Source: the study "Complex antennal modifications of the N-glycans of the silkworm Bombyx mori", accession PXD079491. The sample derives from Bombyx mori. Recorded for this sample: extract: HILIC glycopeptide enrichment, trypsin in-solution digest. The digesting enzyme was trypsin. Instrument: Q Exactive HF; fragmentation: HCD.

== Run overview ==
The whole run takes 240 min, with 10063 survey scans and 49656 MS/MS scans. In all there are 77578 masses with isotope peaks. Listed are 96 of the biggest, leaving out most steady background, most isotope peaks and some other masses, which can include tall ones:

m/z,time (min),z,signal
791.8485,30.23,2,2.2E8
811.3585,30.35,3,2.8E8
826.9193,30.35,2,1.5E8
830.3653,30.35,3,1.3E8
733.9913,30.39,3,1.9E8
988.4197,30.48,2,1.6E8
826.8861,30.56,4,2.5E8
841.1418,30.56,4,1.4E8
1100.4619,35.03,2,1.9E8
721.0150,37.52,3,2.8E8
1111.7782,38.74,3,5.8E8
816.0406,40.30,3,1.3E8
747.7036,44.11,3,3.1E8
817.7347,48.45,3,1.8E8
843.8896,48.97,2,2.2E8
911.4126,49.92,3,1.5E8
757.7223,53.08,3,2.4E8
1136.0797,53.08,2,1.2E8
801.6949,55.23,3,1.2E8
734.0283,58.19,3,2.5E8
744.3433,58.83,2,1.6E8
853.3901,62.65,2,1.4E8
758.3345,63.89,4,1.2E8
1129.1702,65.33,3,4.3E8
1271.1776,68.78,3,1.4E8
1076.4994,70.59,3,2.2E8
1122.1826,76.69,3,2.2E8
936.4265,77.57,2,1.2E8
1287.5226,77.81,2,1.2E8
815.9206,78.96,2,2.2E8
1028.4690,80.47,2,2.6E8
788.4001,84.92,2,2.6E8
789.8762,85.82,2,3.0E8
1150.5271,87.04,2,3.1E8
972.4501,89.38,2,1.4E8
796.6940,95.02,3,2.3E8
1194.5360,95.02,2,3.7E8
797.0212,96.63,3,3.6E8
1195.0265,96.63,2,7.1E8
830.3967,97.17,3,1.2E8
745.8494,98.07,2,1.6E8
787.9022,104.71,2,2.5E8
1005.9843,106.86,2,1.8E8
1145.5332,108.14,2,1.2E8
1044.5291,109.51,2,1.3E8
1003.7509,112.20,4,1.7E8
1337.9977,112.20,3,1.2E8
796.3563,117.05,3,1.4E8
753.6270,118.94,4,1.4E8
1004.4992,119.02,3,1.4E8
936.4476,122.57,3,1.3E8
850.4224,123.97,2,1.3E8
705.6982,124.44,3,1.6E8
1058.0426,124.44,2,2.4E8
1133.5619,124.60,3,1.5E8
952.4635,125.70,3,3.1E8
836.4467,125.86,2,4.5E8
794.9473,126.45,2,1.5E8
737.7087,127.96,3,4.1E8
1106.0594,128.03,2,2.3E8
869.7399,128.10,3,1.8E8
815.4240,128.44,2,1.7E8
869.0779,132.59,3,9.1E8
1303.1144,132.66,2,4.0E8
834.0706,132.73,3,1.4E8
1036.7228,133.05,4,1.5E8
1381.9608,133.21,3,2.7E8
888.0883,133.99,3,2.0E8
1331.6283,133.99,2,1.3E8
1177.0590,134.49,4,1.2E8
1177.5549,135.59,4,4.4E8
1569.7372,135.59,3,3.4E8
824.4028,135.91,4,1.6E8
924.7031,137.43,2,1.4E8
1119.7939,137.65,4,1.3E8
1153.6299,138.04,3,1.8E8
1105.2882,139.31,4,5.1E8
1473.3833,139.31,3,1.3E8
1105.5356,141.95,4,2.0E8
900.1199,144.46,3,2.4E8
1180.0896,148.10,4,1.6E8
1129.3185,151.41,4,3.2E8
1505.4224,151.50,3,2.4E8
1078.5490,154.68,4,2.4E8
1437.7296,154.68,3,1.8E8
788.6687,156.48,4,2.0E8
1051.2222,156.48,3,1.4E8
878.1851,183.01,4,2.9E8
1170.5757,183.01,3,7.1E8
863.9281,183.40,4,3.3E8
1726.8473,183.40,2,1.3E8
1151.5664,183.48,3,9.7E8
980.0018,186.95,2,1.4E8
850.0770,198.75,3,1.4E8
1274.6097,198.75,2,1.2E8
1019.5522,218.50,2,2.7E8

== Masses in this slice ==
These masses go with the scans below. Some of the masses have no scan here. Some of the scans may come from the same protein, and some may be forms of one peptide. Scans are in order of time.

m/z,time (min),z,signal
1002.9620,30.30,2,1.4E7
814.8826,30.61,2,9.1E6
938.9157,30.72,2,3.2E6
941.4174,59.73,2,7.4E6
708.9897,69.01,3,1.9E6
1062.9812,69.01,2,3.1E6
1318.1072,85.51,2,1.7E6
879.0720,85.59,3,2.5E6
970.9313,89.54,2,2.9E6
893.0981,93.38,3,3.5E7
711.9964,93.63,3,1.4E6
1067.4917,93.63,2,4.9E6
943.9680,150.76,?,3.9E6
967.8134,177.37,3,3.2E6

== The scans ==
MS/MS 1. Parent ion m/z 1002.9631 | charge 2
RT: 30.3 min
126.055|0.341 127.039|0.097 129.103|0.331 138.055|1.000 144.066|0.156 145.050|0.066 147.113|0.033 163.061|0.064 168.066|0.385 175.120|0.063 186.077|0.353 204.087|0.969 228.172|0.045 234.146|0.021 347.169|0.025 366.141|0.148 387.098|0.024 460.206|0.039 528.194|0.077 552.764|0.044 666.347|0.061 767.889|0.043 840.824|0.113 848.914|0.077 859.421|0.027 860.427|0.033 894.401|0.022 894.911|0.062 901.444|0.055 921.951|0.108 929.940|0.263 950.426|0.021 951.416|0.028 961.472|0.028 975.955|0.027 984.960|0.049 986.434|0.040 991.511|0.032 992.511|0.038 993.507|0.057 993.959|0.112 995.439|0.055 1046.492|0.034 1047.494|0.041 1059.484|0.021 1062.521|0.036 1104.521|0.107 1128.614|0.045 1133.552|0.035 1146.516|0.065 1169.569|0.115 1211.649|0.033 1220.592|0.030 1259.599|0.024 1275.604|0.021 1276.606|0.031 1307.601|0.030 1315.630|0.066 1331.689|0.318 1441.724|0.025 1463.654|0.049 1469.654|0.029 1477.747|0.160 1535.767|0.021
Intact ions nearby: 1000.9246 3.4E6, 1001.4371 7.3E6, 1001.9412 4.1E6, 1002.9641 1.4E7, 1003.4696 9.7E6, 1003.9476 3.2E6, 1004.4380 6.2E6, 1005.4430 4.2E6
Fragment annotation: 147.113 is y_1 +K, 234.146 is y_2 +S, 1059.484 is y_11, 1146.516 is y_12 +S, 1259.599 is y_13 +I, 460.206 is b_4, 859.421 is b_8, 129.103 is y_1-H2O, 993.959 is precursor-H2O 2+
Likeliest peptide: KTDDGTQISSSTTSSSSTSK
Posterior probability: 90%
Source protein: Calponin-homology (CH) domain-containing protein (A0A8R2LWU6)

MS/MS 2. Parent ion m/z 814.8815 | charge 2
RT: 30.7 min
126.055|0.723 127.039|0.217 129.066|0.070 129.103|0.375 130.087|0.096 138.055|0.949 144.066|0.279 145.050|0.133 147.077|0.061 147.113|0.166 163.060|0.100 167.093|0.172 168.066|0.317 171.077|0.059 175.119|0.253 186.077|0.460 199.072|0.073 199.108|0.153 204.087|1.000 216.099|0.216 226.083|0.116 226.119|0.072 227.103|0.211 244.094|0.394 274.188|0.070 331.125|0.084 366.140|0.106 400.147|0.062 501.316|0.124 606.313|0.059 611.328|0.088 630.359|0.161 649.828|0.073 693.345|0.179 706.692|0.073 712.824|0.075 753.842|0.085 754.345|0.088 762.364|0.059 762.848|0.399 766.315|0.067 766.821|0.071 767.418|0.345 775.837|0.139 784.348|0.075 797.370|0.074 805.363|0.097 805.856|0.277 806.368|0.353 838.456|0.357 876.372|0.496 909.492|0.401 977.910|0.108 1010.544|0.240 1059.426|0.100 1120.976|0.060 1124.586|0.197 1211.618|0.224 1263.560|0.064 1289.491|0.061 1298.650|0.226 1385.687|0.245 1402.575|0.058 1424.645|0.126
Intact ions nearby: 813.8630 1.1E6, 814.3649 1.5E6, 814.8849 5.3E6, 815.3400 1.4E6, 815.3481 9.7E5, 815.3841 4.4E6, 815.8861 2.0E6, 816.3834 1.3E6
Fragment annotation: 175.119 is y_1 +R, 274.188 is y_2 +V, 501.316 is y_4 +QV, 630.359 is y_5 +E, 767.418 is y_6 +H, 838.456 is y_7 +A, 909.492 is y_8 +A, 1010.544 is y_9 +T, 1124.586 is y_10 +N, 1211.618 is y_11 +S, 606.313 is y_11 2+, 1298.650 is y_12 +S, 649.828 is y_12 2+, 1385.687 is y_13 +S, 693.345 is y_13 2+, 244.094 is b_2 +NE, 331.125 is b_3 +S, 226.083 is b_2-H2O, 400.147 is b_4-H2O, 216.099 is a_2, 806.368 is precursor-NH3 2+
Likeliest peptide: NESSSNTAAHEQVVR
Posterior probability: 99%
Source protein: Calponin-homology (CH) domain-containing protein (A0A8R2LWU6)

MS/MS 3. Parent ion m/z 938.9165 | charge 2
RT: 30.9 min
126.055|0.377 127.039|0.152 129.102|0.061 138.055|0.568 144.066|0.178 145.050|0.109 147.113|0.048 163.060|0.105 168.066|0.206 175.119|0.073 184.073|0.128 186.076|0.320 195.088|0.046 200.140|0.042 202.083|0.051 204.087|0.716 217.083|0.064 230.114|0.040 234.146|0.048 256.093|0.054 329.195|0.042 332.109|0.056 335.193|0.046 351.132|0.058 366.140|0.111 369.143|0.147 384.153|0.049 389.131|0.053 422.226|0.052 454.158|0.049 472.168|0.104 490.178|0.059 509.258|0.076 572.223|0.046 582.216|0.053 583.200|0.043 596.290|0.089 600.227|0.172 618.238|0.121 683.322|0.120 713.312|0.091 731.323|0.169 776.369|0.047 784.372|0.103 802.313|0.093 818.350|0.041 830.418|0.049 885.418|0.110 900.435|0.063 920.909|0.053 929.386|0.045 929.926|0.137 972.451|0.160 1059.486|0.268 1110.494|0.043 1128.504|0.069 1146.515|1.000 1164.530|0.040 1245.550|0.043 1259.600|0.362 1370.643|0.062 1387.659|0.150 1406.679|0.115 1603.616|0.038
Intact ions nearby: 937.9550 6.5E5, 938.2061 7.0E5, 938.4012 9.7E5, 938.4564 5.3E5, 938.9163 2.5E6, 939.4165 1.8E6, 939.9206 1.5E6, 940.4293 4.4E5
Compared with scan 1, the neutral mass is about 128.09 Da lighter. The peaks in common include scan 1's y_1, y_2, y_11, y_12 and y_13. Moved by the same mass: scan 1's b_4 to 332.109 (b_3 here), b_8 to 731.323 (b_7 here).
Fragment annotation: 147.113 is y_1 +K, 234.146 is y_2 +S, 335.193 is y_3 +T, 422.226 is y_4 +S, 509.258 is y_5 +S, 596.290 is y_6 +S, 683.322 is y_7 +S, 784.372 is y_8 +T, 885.418 is y_9 +T, 972.451 is y_10 +S, 1059.486 is y_11 +S, 1146.515 is y_12 +S, 1259.600 is y_13 +I, 1387.659 is y_14 +Q, 217.083 is b_2 +TD, 332.109 is b_3 +D, 389.131 is b_4 +G, 490.178 is b_5 +T, 618.238 is b_6 +Q, 731.323 is b_7 +I, 818.350 is b_8 +S, 129.102 is y_1-H2O, 1128.504 is y_12-H2O, 1370.643 is y_14-NH3, 472.168 is b_5-H2O, 600.227 is b_6-H2O, 713.312 is b_7-H2O, 230.114 is internal-TQ
Likeliest peptide: TDDGTQISSSTTSSSSTSK
Posterior probability: 99%
Source protein: Calponin-homology (CH) domain-containing protein (A0A8R2LWU6)

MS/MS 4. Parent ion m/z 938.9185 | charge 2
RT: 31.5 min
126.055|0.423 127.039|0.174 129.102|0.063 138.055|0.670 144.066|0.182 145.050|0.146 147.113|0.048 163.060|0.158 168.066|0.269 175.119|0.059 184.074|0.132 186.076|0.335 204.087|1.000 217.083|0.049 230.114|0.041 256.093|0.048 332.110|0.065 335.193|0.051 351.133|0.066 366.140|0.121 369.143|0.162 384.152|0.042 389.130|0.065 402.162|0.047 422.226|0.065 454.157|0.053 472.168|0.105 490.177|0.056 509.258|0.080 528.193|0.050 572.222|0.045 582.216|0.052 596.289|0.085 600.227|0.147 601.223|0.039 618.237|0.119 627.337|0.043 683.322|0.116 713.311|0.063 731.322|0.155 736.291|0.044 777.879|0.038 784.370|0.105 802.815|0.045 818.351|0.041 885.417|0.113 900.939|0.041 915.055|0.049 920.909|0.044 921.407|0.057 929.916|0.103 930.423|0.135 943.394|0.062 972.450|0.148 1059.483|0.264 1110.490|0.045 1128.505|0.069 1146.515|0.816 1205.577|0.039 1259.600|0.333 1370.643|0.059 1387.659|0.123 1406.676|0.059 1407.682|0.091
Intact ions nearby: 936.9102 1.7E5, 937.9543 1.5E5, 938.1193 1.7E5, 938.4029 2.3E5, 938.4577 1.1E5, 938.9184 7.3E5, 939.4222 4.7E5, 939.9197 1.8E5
Same precursor as scan 3. Shared peaks include that scan's y_7, y_8, y_9, y_10, y_11, y_12, y_13 and y_14.
Fragment annotation: 147.113 is y_1 +K, 335.193 is y_3 +TS, 422.226 is y_4 +S, 509.258 is y_5 +S, 596.289 is y_6 +S, 683.322 is y_7 +S, 784.370 is y_8 +T, 885.417 is y_9 +T, 972.450 is y_10 +S, 1059.483 is y_11 +S, 1146.515 is y_12 +S, 1259.600 is y_13 +I, 1387.659 is y_14 +Q, 217.083 is b_2 +TD, 332.110 is b_3 +D, 389.130 is b_4 +G, 490.177 is b_5 +T, 618.237 is b_6 +Q, 731.322 is b_7 +I, 818.351 is b_8 +S, 129.102 is y_1-H2O, 1128.505 is y_12-H2O, 1370.643 is y_14-NH3, 472.168 is b_5-H2O, 600.227 is b_6-H2O, 713.311 is b_7-H2O, 929.916 is precursor-H2O 2+, 402.162 is internal-DGTQ, 930.423 is precursor-H2O 2+ isotope
Likeliest peptide: TDDGTQISSSTTSSSSTSK
Posterior probability: 99%
Source protein: Calponin-homology (CH) domain-containing protein (A0A8R2LWU6)

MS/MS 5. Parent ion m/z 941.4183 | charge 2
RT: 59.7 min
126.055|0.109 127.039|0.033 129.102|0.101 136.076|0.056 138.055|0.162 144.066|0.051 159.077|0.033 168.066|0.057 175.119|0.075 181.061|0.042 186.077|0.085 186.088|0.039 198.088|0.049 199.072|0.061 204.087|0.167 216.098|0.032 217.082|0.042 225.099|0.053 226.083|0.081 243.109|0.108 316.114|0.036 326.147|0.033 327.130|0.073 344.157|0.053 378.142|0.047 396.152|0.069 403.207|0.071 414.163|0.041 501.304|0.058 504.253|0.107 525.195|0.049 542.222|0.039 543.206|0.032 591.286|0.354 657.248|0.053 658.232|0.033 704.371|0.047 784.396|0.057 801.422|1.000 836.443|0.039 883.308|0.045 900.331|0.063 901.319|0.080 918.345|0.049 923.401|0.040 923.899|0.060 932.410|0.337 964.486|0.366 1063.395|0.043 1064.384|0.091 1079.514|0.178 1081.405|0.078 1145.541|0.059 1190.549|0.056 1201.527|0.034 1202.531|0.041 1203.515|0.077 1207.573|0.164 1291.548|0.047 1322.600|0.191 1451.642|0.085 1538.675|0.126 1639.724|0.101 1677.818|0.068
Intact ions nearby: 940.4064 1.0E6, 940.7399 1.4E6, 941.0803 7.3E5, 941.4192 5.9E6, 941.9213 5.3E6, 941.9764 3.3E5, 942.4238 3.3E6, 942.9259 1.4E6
Fragment annotation: no assignments
Likeliest peptide: not identified

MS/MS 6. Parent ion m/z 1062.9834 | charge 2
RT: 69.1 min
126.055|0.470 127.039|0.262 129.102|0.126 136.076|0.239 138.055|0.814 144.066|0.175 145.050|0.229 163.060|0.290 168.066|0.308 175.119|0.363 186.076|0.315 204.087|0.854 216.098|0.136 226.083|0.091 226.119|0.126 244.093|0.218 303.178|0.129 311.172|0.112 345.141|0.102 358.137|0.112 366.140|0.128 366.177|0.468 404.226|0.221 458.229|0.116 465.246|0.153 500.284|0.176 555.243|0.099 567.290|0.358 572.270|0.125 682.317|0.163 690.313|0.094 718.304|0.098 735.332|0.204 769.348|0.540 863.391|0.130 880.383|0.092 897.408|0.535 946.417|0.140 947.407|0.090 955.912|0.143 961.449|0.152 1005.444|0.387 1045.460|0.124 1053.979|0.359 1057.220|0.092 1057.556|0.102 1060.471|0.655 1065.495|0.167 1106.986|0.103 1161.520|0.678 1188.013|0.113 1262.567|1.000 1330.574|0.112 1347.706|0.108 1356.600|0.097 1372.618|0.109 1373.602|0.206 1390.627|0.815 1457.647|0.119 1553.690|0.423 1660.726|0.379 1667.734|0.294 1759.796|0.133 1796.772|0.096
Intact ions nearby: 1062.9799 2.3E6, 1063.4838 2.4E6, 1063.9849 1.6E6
Fragment annotation: 175.119 is y_1 +R, 303.178 is y_2 +Q, 404.226 is y_3 +T, 567.290 is y_4 +Y, 682.317 is y_5 +D, 769.348 is y_6 +S, 897.408 is y_7 +Q, 1060.471 is y_8 +Y, 1161.520 is y_9 +T, 1262.567 is y_10 +T, 1390.627 is y_11 +Q, 1553.690 is y_12 +Y, 1667.734 is y_13 +N, 1796.772 is y_14 +E, 955.912 is y_15 2+ +N, 458.229 is b_4, 572.270 is b_5 +N, 735.332 is b_6 +Y, 863.391 is b_7 +Q, 1065.495 is b_9 +TT, 1356.600 is b_11 +YQ, 880.383 is y_7-NH3, 1372.618 is y_11-H2O, 1373.602 is y_11-NH3, 311.172 is b_3-H2O, 555.243 is b_5-NH3, 718.304 is b_6-NH3, 947.407 is b_8-NH3, 1053.979 is precursor-H2O 2+, 216.098 is internal-TN, 226.083 is internal-NE-H2O, 244.093 is internal-NE, 345.141 is internal-TNE, 358.137 is internal-NEN, 136.076 is immonium Y
Likeliest peptide: ITNENYQTTYQSDYTQR
Posterior probability: 99%
Source protein: Calponin-homology (CH) domain-containing protein (A0A8R2LWU6)

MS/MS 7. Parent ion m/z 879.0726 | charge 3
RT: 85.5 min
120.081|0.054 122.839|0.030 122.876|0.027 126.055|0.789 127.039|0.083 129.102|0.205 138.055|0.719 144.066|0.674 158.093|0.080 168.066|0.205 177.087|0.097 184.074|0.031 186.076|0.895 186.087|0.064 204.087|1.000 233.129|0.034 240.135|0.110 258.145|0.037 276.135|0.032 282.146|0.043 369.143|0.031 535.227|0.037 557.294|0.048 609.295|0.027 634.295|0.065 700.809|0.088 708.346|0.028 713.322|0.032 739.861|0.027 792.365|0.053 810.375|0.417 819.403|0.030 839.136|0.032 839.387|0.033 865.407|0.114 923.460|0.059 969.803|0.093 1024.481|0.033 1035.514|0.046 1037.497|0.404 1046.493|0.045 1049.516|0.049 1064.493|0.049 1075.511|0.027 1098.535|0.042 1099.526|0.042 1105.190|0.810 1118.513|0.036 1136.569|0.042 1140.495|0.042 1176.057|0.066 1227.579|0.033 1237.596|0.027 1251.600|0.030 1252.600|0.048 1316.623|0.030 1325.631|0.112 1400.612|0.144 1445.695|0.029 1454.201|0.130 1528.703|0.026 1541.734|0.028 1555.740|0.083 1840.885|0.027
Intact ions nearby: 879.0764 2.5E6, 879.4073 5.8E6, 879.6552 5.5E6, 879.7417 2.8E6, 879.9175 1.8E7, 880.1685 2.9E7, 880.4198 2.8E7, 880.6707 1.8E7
Fragment annotation: 708.346 is y_5, 1140.495 is y_9, 1400.612 is y_11 +PY, 700.809 is y_11 2+, 276.135 is b_2 +FQ, 158.093 is y_1-NH3, 1118.513 is b_10-H2O, 120.081 is immonium F
Likeliest peptide: FQQVSSTQETVPYSTEDQYNQR
Posterior probability: 60%
Other contenders: another sequence or form, probability 40%
Source protein: Calponin-homology (CH) domain-containing protein (A0A8R2LWU6), if the peptide is right

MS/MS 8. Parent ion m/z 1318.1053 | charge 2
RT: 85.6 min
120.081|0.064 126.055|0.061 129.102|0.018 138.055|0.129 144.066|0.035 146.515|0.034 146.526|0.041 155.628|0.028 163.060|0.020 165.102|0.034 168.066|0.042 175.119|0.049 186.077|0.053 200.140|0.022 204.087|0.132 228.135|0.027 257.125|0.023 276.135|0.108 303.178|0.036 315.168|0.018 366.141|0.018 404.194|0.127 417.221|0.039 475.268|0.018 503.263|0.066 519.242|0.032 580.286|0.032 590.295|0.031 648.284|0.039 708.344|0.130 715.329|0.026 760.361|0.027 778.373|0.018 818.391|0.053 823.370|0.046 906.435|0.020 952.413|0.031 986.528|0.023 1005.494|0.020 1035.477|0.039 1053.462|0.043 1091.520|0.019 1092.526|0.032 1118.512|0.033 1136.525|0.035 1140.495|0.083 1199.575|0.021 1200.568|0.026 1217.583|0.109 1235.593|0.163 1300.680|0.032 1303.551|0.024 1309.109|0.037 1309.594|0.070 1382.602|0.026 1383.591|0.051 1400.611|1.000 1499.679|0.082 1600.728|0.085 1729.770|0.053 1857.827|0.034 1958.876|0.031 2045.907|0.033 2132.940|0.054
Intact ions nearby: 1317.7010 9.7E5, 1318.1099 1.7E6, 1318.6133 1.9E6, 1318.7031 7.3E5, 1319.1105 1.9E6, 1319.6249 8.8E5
Fragment annotation: 175.119 is y_1 +R, 303.178 is y_2 +Q, 417.221 is y_3 +N, 580.286 is y_4 +Y, 708.344 is y_5 +Q, 823.370 is y_6 +D, 952.413 is y_7 +E, 1053.462 is y_8 +T, 1140.495 is y_9 +S, 1303.551 is y_10 +Y, 1400.611 is y_11 +P, 1499.679 is y_12 +V, 1600.728 is y_13 +T, 1729.770 is y_14 +E, 1857.827 is y_15 +Q, 1958.876 is y_16 +T, 2045.907 is y_17 +S, 2132.940 is y_18 +S, 276.135 is b_2 +FQ, 404.194 is b_3 +Q, 503.263 is b_4 +V, 590.295 is b_5 +S, 778.373 is b_7 +ST, 906.435 is b_8 +Q, 1035.477 is b_9 +E, 1136.525 is b_10 +T, 1235.593 is b_11 +V, 1382.602 is y_11-H2O, 1383.591 is y_11-NH3, 760.361 is b_7-H2O, 1118.512 is b_10-H2O, 1217.583 is b_11-H2O, 475.268 is a_4, 1309.594 is precursor-NH3 2+, 200.140 is internal-QV-CO, 228.135 is internal-QV, 257.125 is internal-QQ, 315.168 is internal-QVS, 120.081 is immonium F
Likeliest peptide: FQQVSSTQETVPYSTEDQYNQR
Posterior probability: 99%
Source protein: Calponin-homology (CH) domain-containing protein (A0A8R2LWU6)

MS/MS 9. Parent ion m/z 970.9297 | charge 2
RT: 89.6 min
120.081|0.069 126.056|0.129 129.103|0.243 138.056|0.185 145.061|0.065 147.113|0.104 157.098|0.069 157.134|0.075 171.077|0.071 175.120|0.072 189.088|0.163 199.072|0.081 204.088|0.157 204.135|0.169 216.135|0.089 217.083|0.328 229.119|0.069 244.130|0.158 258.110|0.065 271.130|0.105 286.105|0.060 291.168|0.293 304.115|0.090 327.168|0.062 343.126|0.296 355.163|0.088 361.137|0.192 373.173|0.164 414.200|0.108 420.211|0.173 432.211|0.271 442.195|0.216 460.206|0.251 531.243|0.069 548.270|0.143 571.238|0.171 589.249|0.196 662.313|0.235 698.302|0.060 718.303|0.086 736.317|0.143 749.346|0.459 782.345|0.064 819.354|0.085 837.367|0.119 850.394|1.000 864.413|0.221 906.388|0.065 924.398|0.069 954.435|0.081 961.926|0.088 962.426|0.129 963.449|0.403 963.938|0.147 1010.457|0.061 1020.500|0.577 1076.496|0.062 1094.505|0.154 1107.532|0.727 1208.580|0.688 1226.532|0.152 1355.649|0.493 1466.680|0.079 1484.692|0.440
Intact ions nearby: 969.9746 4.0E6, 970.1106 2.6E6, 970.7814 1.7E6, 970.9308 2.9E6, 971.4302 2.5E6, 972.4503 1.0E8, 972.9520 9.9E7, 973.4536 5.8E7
Fragment annotation: 175.120 is y_1 +R, 782.345 is y_6, 1010.457 is y_8 +LD, 1226.532 is y_10 +TD, 258.110 is b_2 +QE, 698.302 is b_6-NH3, 961.926 is precursor-H2O 2+, 962.426 is precursor-NH3 2+
Likeliest peptide: QEETNITDLDDQNYSR
Posterior probability: 90%
Source protein: Calponin-homology (CH) domain-containing protein (A0A8R2LWU6)

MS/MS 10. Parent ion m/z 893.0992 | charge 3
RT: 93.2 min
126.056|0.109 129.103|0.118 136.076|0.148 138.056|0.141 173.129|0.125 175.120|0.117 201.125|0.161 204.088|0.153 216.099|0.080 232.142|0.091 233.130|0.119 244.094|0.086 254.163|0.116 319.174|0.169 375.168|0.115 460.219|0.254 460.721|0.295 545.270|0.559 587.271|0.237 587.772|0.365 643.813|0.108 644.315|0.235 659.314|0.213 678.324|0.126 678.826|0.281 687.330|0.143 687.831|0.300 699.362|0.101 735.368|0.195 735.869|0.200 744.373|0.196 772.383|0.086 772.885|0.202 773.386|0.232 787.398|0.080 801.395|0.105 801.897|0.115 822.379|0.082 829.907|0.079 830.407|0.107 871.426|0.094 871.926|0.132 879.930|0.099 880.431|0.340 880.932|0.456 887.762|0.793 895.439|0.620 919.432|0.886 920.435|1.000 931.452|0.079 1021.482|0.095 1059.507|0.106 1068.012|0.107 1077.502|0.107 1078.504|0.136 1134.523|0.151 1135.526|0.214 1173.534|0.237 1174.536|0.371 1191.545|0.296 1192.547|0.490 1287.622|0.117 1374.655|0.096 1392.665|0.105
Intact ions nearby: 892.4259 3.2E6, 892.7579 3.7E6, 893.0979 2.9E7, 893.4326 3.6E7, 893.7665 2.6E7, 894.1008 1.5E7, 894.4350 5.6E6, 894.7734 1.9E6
Fragment annotation: 1134.523 is y_9, 1191.545 is y_10 +G, 931.452 is y_15 2+, 699.362 is b_6, 129.103 is y_1-H2O, 1173.534 is y_10-H2O, 587.271 is y_10-H2O 2+, 136.076 is immonium Y, 587.772 is y_10-H2O 2+ isotope, 1135.526 is y_9 isotope, 1174.536 is y_10-H2O isotope, 1192.547 is y_10 isotope
Likeliest peptide: LQDLTQN(+0.98)IYEKHGNESHVYEEK at M+2
Posterior probability: 30%
Other contenders: LSVDQFDYGALC(+57.02)STLATRTAGMSGR, probability 15%; LQ(+0.98)DLTQNIYEKHGNESHVYEEK at M+2, probability 10%; LQDLTQNIYEKHGNESHVYEEK at M+3, probability 10%; another sequence or form, probability 35%
Source protein: Calponin-homology (CH) domain-containing protein (A0A8R2LWU6), if the peptide is right

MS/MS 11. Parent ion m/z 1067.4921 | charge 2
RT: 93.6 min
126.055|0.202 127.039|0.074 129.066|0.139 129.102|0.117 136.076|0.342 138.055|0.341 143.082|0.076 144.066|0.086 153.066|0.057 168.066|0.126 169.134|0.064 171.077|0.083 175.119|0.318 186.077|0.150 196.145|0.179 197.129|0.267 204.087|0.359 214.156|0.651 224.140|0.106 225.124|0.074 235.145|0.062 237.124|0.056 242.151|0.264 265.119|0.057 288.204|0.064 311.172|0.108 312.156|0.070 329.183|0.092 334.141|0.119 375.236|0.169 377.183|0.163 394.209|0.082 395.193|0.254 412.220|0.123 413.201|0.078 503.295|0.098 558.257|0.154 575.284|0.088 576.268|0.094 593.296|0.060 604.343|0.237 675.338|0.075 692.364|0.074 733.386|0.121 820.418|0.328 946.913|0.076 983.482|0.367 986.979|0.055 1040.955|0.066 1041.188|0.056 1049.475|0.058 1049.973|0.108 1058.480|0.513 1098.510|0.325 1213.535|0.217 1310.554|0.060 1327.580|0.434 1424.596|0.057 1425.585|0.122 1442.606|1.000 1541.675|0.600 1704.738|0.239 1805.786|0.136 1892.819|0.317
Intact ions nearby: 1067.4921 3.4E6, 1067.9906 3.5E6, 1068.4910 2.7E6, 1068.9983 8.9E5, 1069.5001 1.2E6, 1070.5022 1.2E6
Fragment annotation: 175.119 is y_1 +R, 288.204 is y_2 +I, 375.236 is y_3 +S, 503.295 is y_4 +Q, 604.343 is y_5 +T, 733.386 is y_6 +E, 820.418 is y_7 +S, 983.482 is y_8 +Y, 1098.510 is y_9 +D, 1213.535 is y_10 +D, 1327.580 is y_11 +N, 1442.606 is y_12 +D, 1541.675 is y_13 +V, 1704.738 is y_14 +Y, 1805.786 is y_15 +T, 1892.819 is y_16 +S, 946.913 is y_16 2+, 242.151 is b_2 +QI, 329.183 is b_3 +S, 593.296 is b_5 +TY, 692.364 is b_6 +V, 1310.554 is y_11-NH3, 1424.596 is y_12-H2O, 1425.585 is y_12-NH3, 224.140 is b_2-H2O, 225.124 is b_2-NH3, 311.172 is b_3-H2O, 312.156 is b_3-NH3, 412.220 is b_4-H2O, 413.201 is b_4-NH3, 575.284 is b_5-H2O, 576.268 is b_5-NH3, 675.338 is b_6-NH3, 214.156 is a_2, 1058.480 is precursor-H2O 2+, 237.124 is internal-TY-CO, 265.119 is internal-TY, 136.076 is immonium Y
Likeliest peptide: QISTYVDNDDYSETQSIR
Posterior probability: 99%
Source protein: Calponin-homology (CH) domain-containing protein (A0A8R2LWU6)

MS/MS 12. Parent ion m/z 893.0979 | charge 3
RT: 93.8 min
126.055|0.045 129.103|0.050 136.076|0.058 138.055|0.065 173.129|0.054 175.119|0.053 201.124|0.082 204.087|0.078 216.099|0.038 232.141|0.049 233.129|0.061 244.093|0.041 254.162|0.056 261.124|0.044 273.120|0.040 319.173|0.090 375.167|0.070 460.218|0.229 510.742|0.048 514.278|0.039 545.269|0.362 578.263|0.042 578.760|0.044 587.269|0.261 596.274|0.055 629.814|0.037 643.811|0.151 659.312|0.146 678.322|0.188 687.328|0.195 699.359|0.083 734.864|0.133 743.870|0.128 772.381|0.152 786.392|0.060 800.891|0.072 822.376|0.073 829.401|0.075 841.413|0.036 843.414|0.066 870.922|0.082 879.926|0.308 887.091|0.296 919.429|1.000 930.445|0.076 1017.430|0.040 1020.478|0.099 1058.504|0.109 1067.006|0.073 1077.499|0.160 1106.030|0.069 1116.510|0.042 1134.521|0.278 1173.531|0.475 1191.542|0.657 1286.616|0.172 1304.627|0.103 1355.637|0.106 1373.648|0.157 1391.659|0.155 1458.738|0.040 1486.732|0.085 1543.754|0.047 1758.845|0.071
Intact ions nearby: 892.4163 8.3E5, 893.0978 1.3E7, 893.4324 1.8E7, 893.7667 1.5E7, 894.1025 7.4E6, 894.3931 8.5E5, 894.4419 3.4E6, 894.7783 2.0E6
Fragment annotation: 1020.478 is y_8, 510.742 is y_8 2+, 1134.521 is y_9 +N, 1191.542 is y_10 +G, 596.274 is y_10 2+, 129.103 is y_1-H2O, 786.392 is y_6-H2O, 1116.510 is y_9-H2O, 1173.531 is y_10-H2O, 587.269 is y_10-H2O 2+, 136.076 is immonium Y
Likeliest peptide: LQDLTQN(+0.98)IYEKHGNESHVYEEK at M+2
Posterior probability: 25%
Other contenders: LQ(+0.98)DLTQNIYEKHGNESHVYEEK at M+2, probability 10%; LQDLTQNIYEKHGNESHVYEEK at M+3, probability 10%; LQDLTQ(+0.98)NIYEKHGNESHVYEEK at M+2, probability 5%; another sequence or form, probability 50%
A deamidated peptide is hard to tell from a heavier isotope of the unmodified one.
Source protein: Calponin-homology (CH) domain-containing protein (A0A8R2LWU6), if the peptide is right

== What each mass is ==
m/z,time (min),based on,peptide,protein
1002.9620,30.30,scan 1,KTDDGTQISSSTTSSSSTSK,Calponin-homology (CH) domain-containing protein (A0A8R2LWU6)
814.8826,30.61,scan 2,NESSSNTAAHEQVVR,Calponin-homology (CH) domain-containing protein (A0A8R2LWU6)
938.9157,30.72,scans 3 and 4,TDDGTQISSSTTSSSSTSK,Calponin-homology (CH) domain-containing protein (A0A8R2LWU6)
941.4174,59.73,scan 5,unlabelled,-
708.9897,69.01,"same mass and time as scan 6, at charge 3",ITNENYQTTYQSDYTQR,Calponin-homology (CH) domain-containing protein (A0A8R2LWU6)
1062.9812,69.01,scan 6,ITNENYQTTYQSDYTQR,Calponin-homology (CH) domain-containing protein (A0A8R2LWU6)
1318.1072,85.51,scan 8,FQQVSSTQETVPYSTEDQYNQR,Calponin-homology (CH) domain-containing protein (A0A8R2LWU6)
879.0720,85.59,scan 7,FQQVSSTQETVPYSTEDQYNQR (uncertain),"Calponin-homology (CH) domain-containing protein (A0A8R2LWU6), if the peptide is right"
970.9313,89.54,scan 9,QEETNITDLDDQNYSR,Calponin-homology (CH) domain-containing protein (A0A8R2LWU6)
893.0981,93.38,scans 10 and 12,LQDLTQN(+0.98)IYEKHGNESHVYEEK at M+2 (only a guess),"Calponin-homology (CH) domain-containing protein (A0A8R2LWU6), if the peptide is right"
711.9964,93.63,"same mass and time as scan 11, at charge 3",QISTYVDNDDYSETQSIR,Calponin-homology (CH) domain-containing protein (A0A8R2LWU6)
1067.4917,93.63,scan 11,QISTYVDNDDYSETQSIR,Calponin-homology (CH) domain-containing protein (A0A8R2LWU6)
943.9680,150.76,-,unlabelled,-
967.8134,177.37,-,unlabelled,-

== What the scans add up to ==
- Scans 1, 2, 3, 4, 6, 8, 9 and 11: 7 peptides of Calponin-homology (CH) domain-containing protein (A0A8R2LWU6). These scans cover residues 167-223, 342-359, 525-541 and 1225-1240 of its 3969 residues. Scans 7, 10 and 12 may belong here too.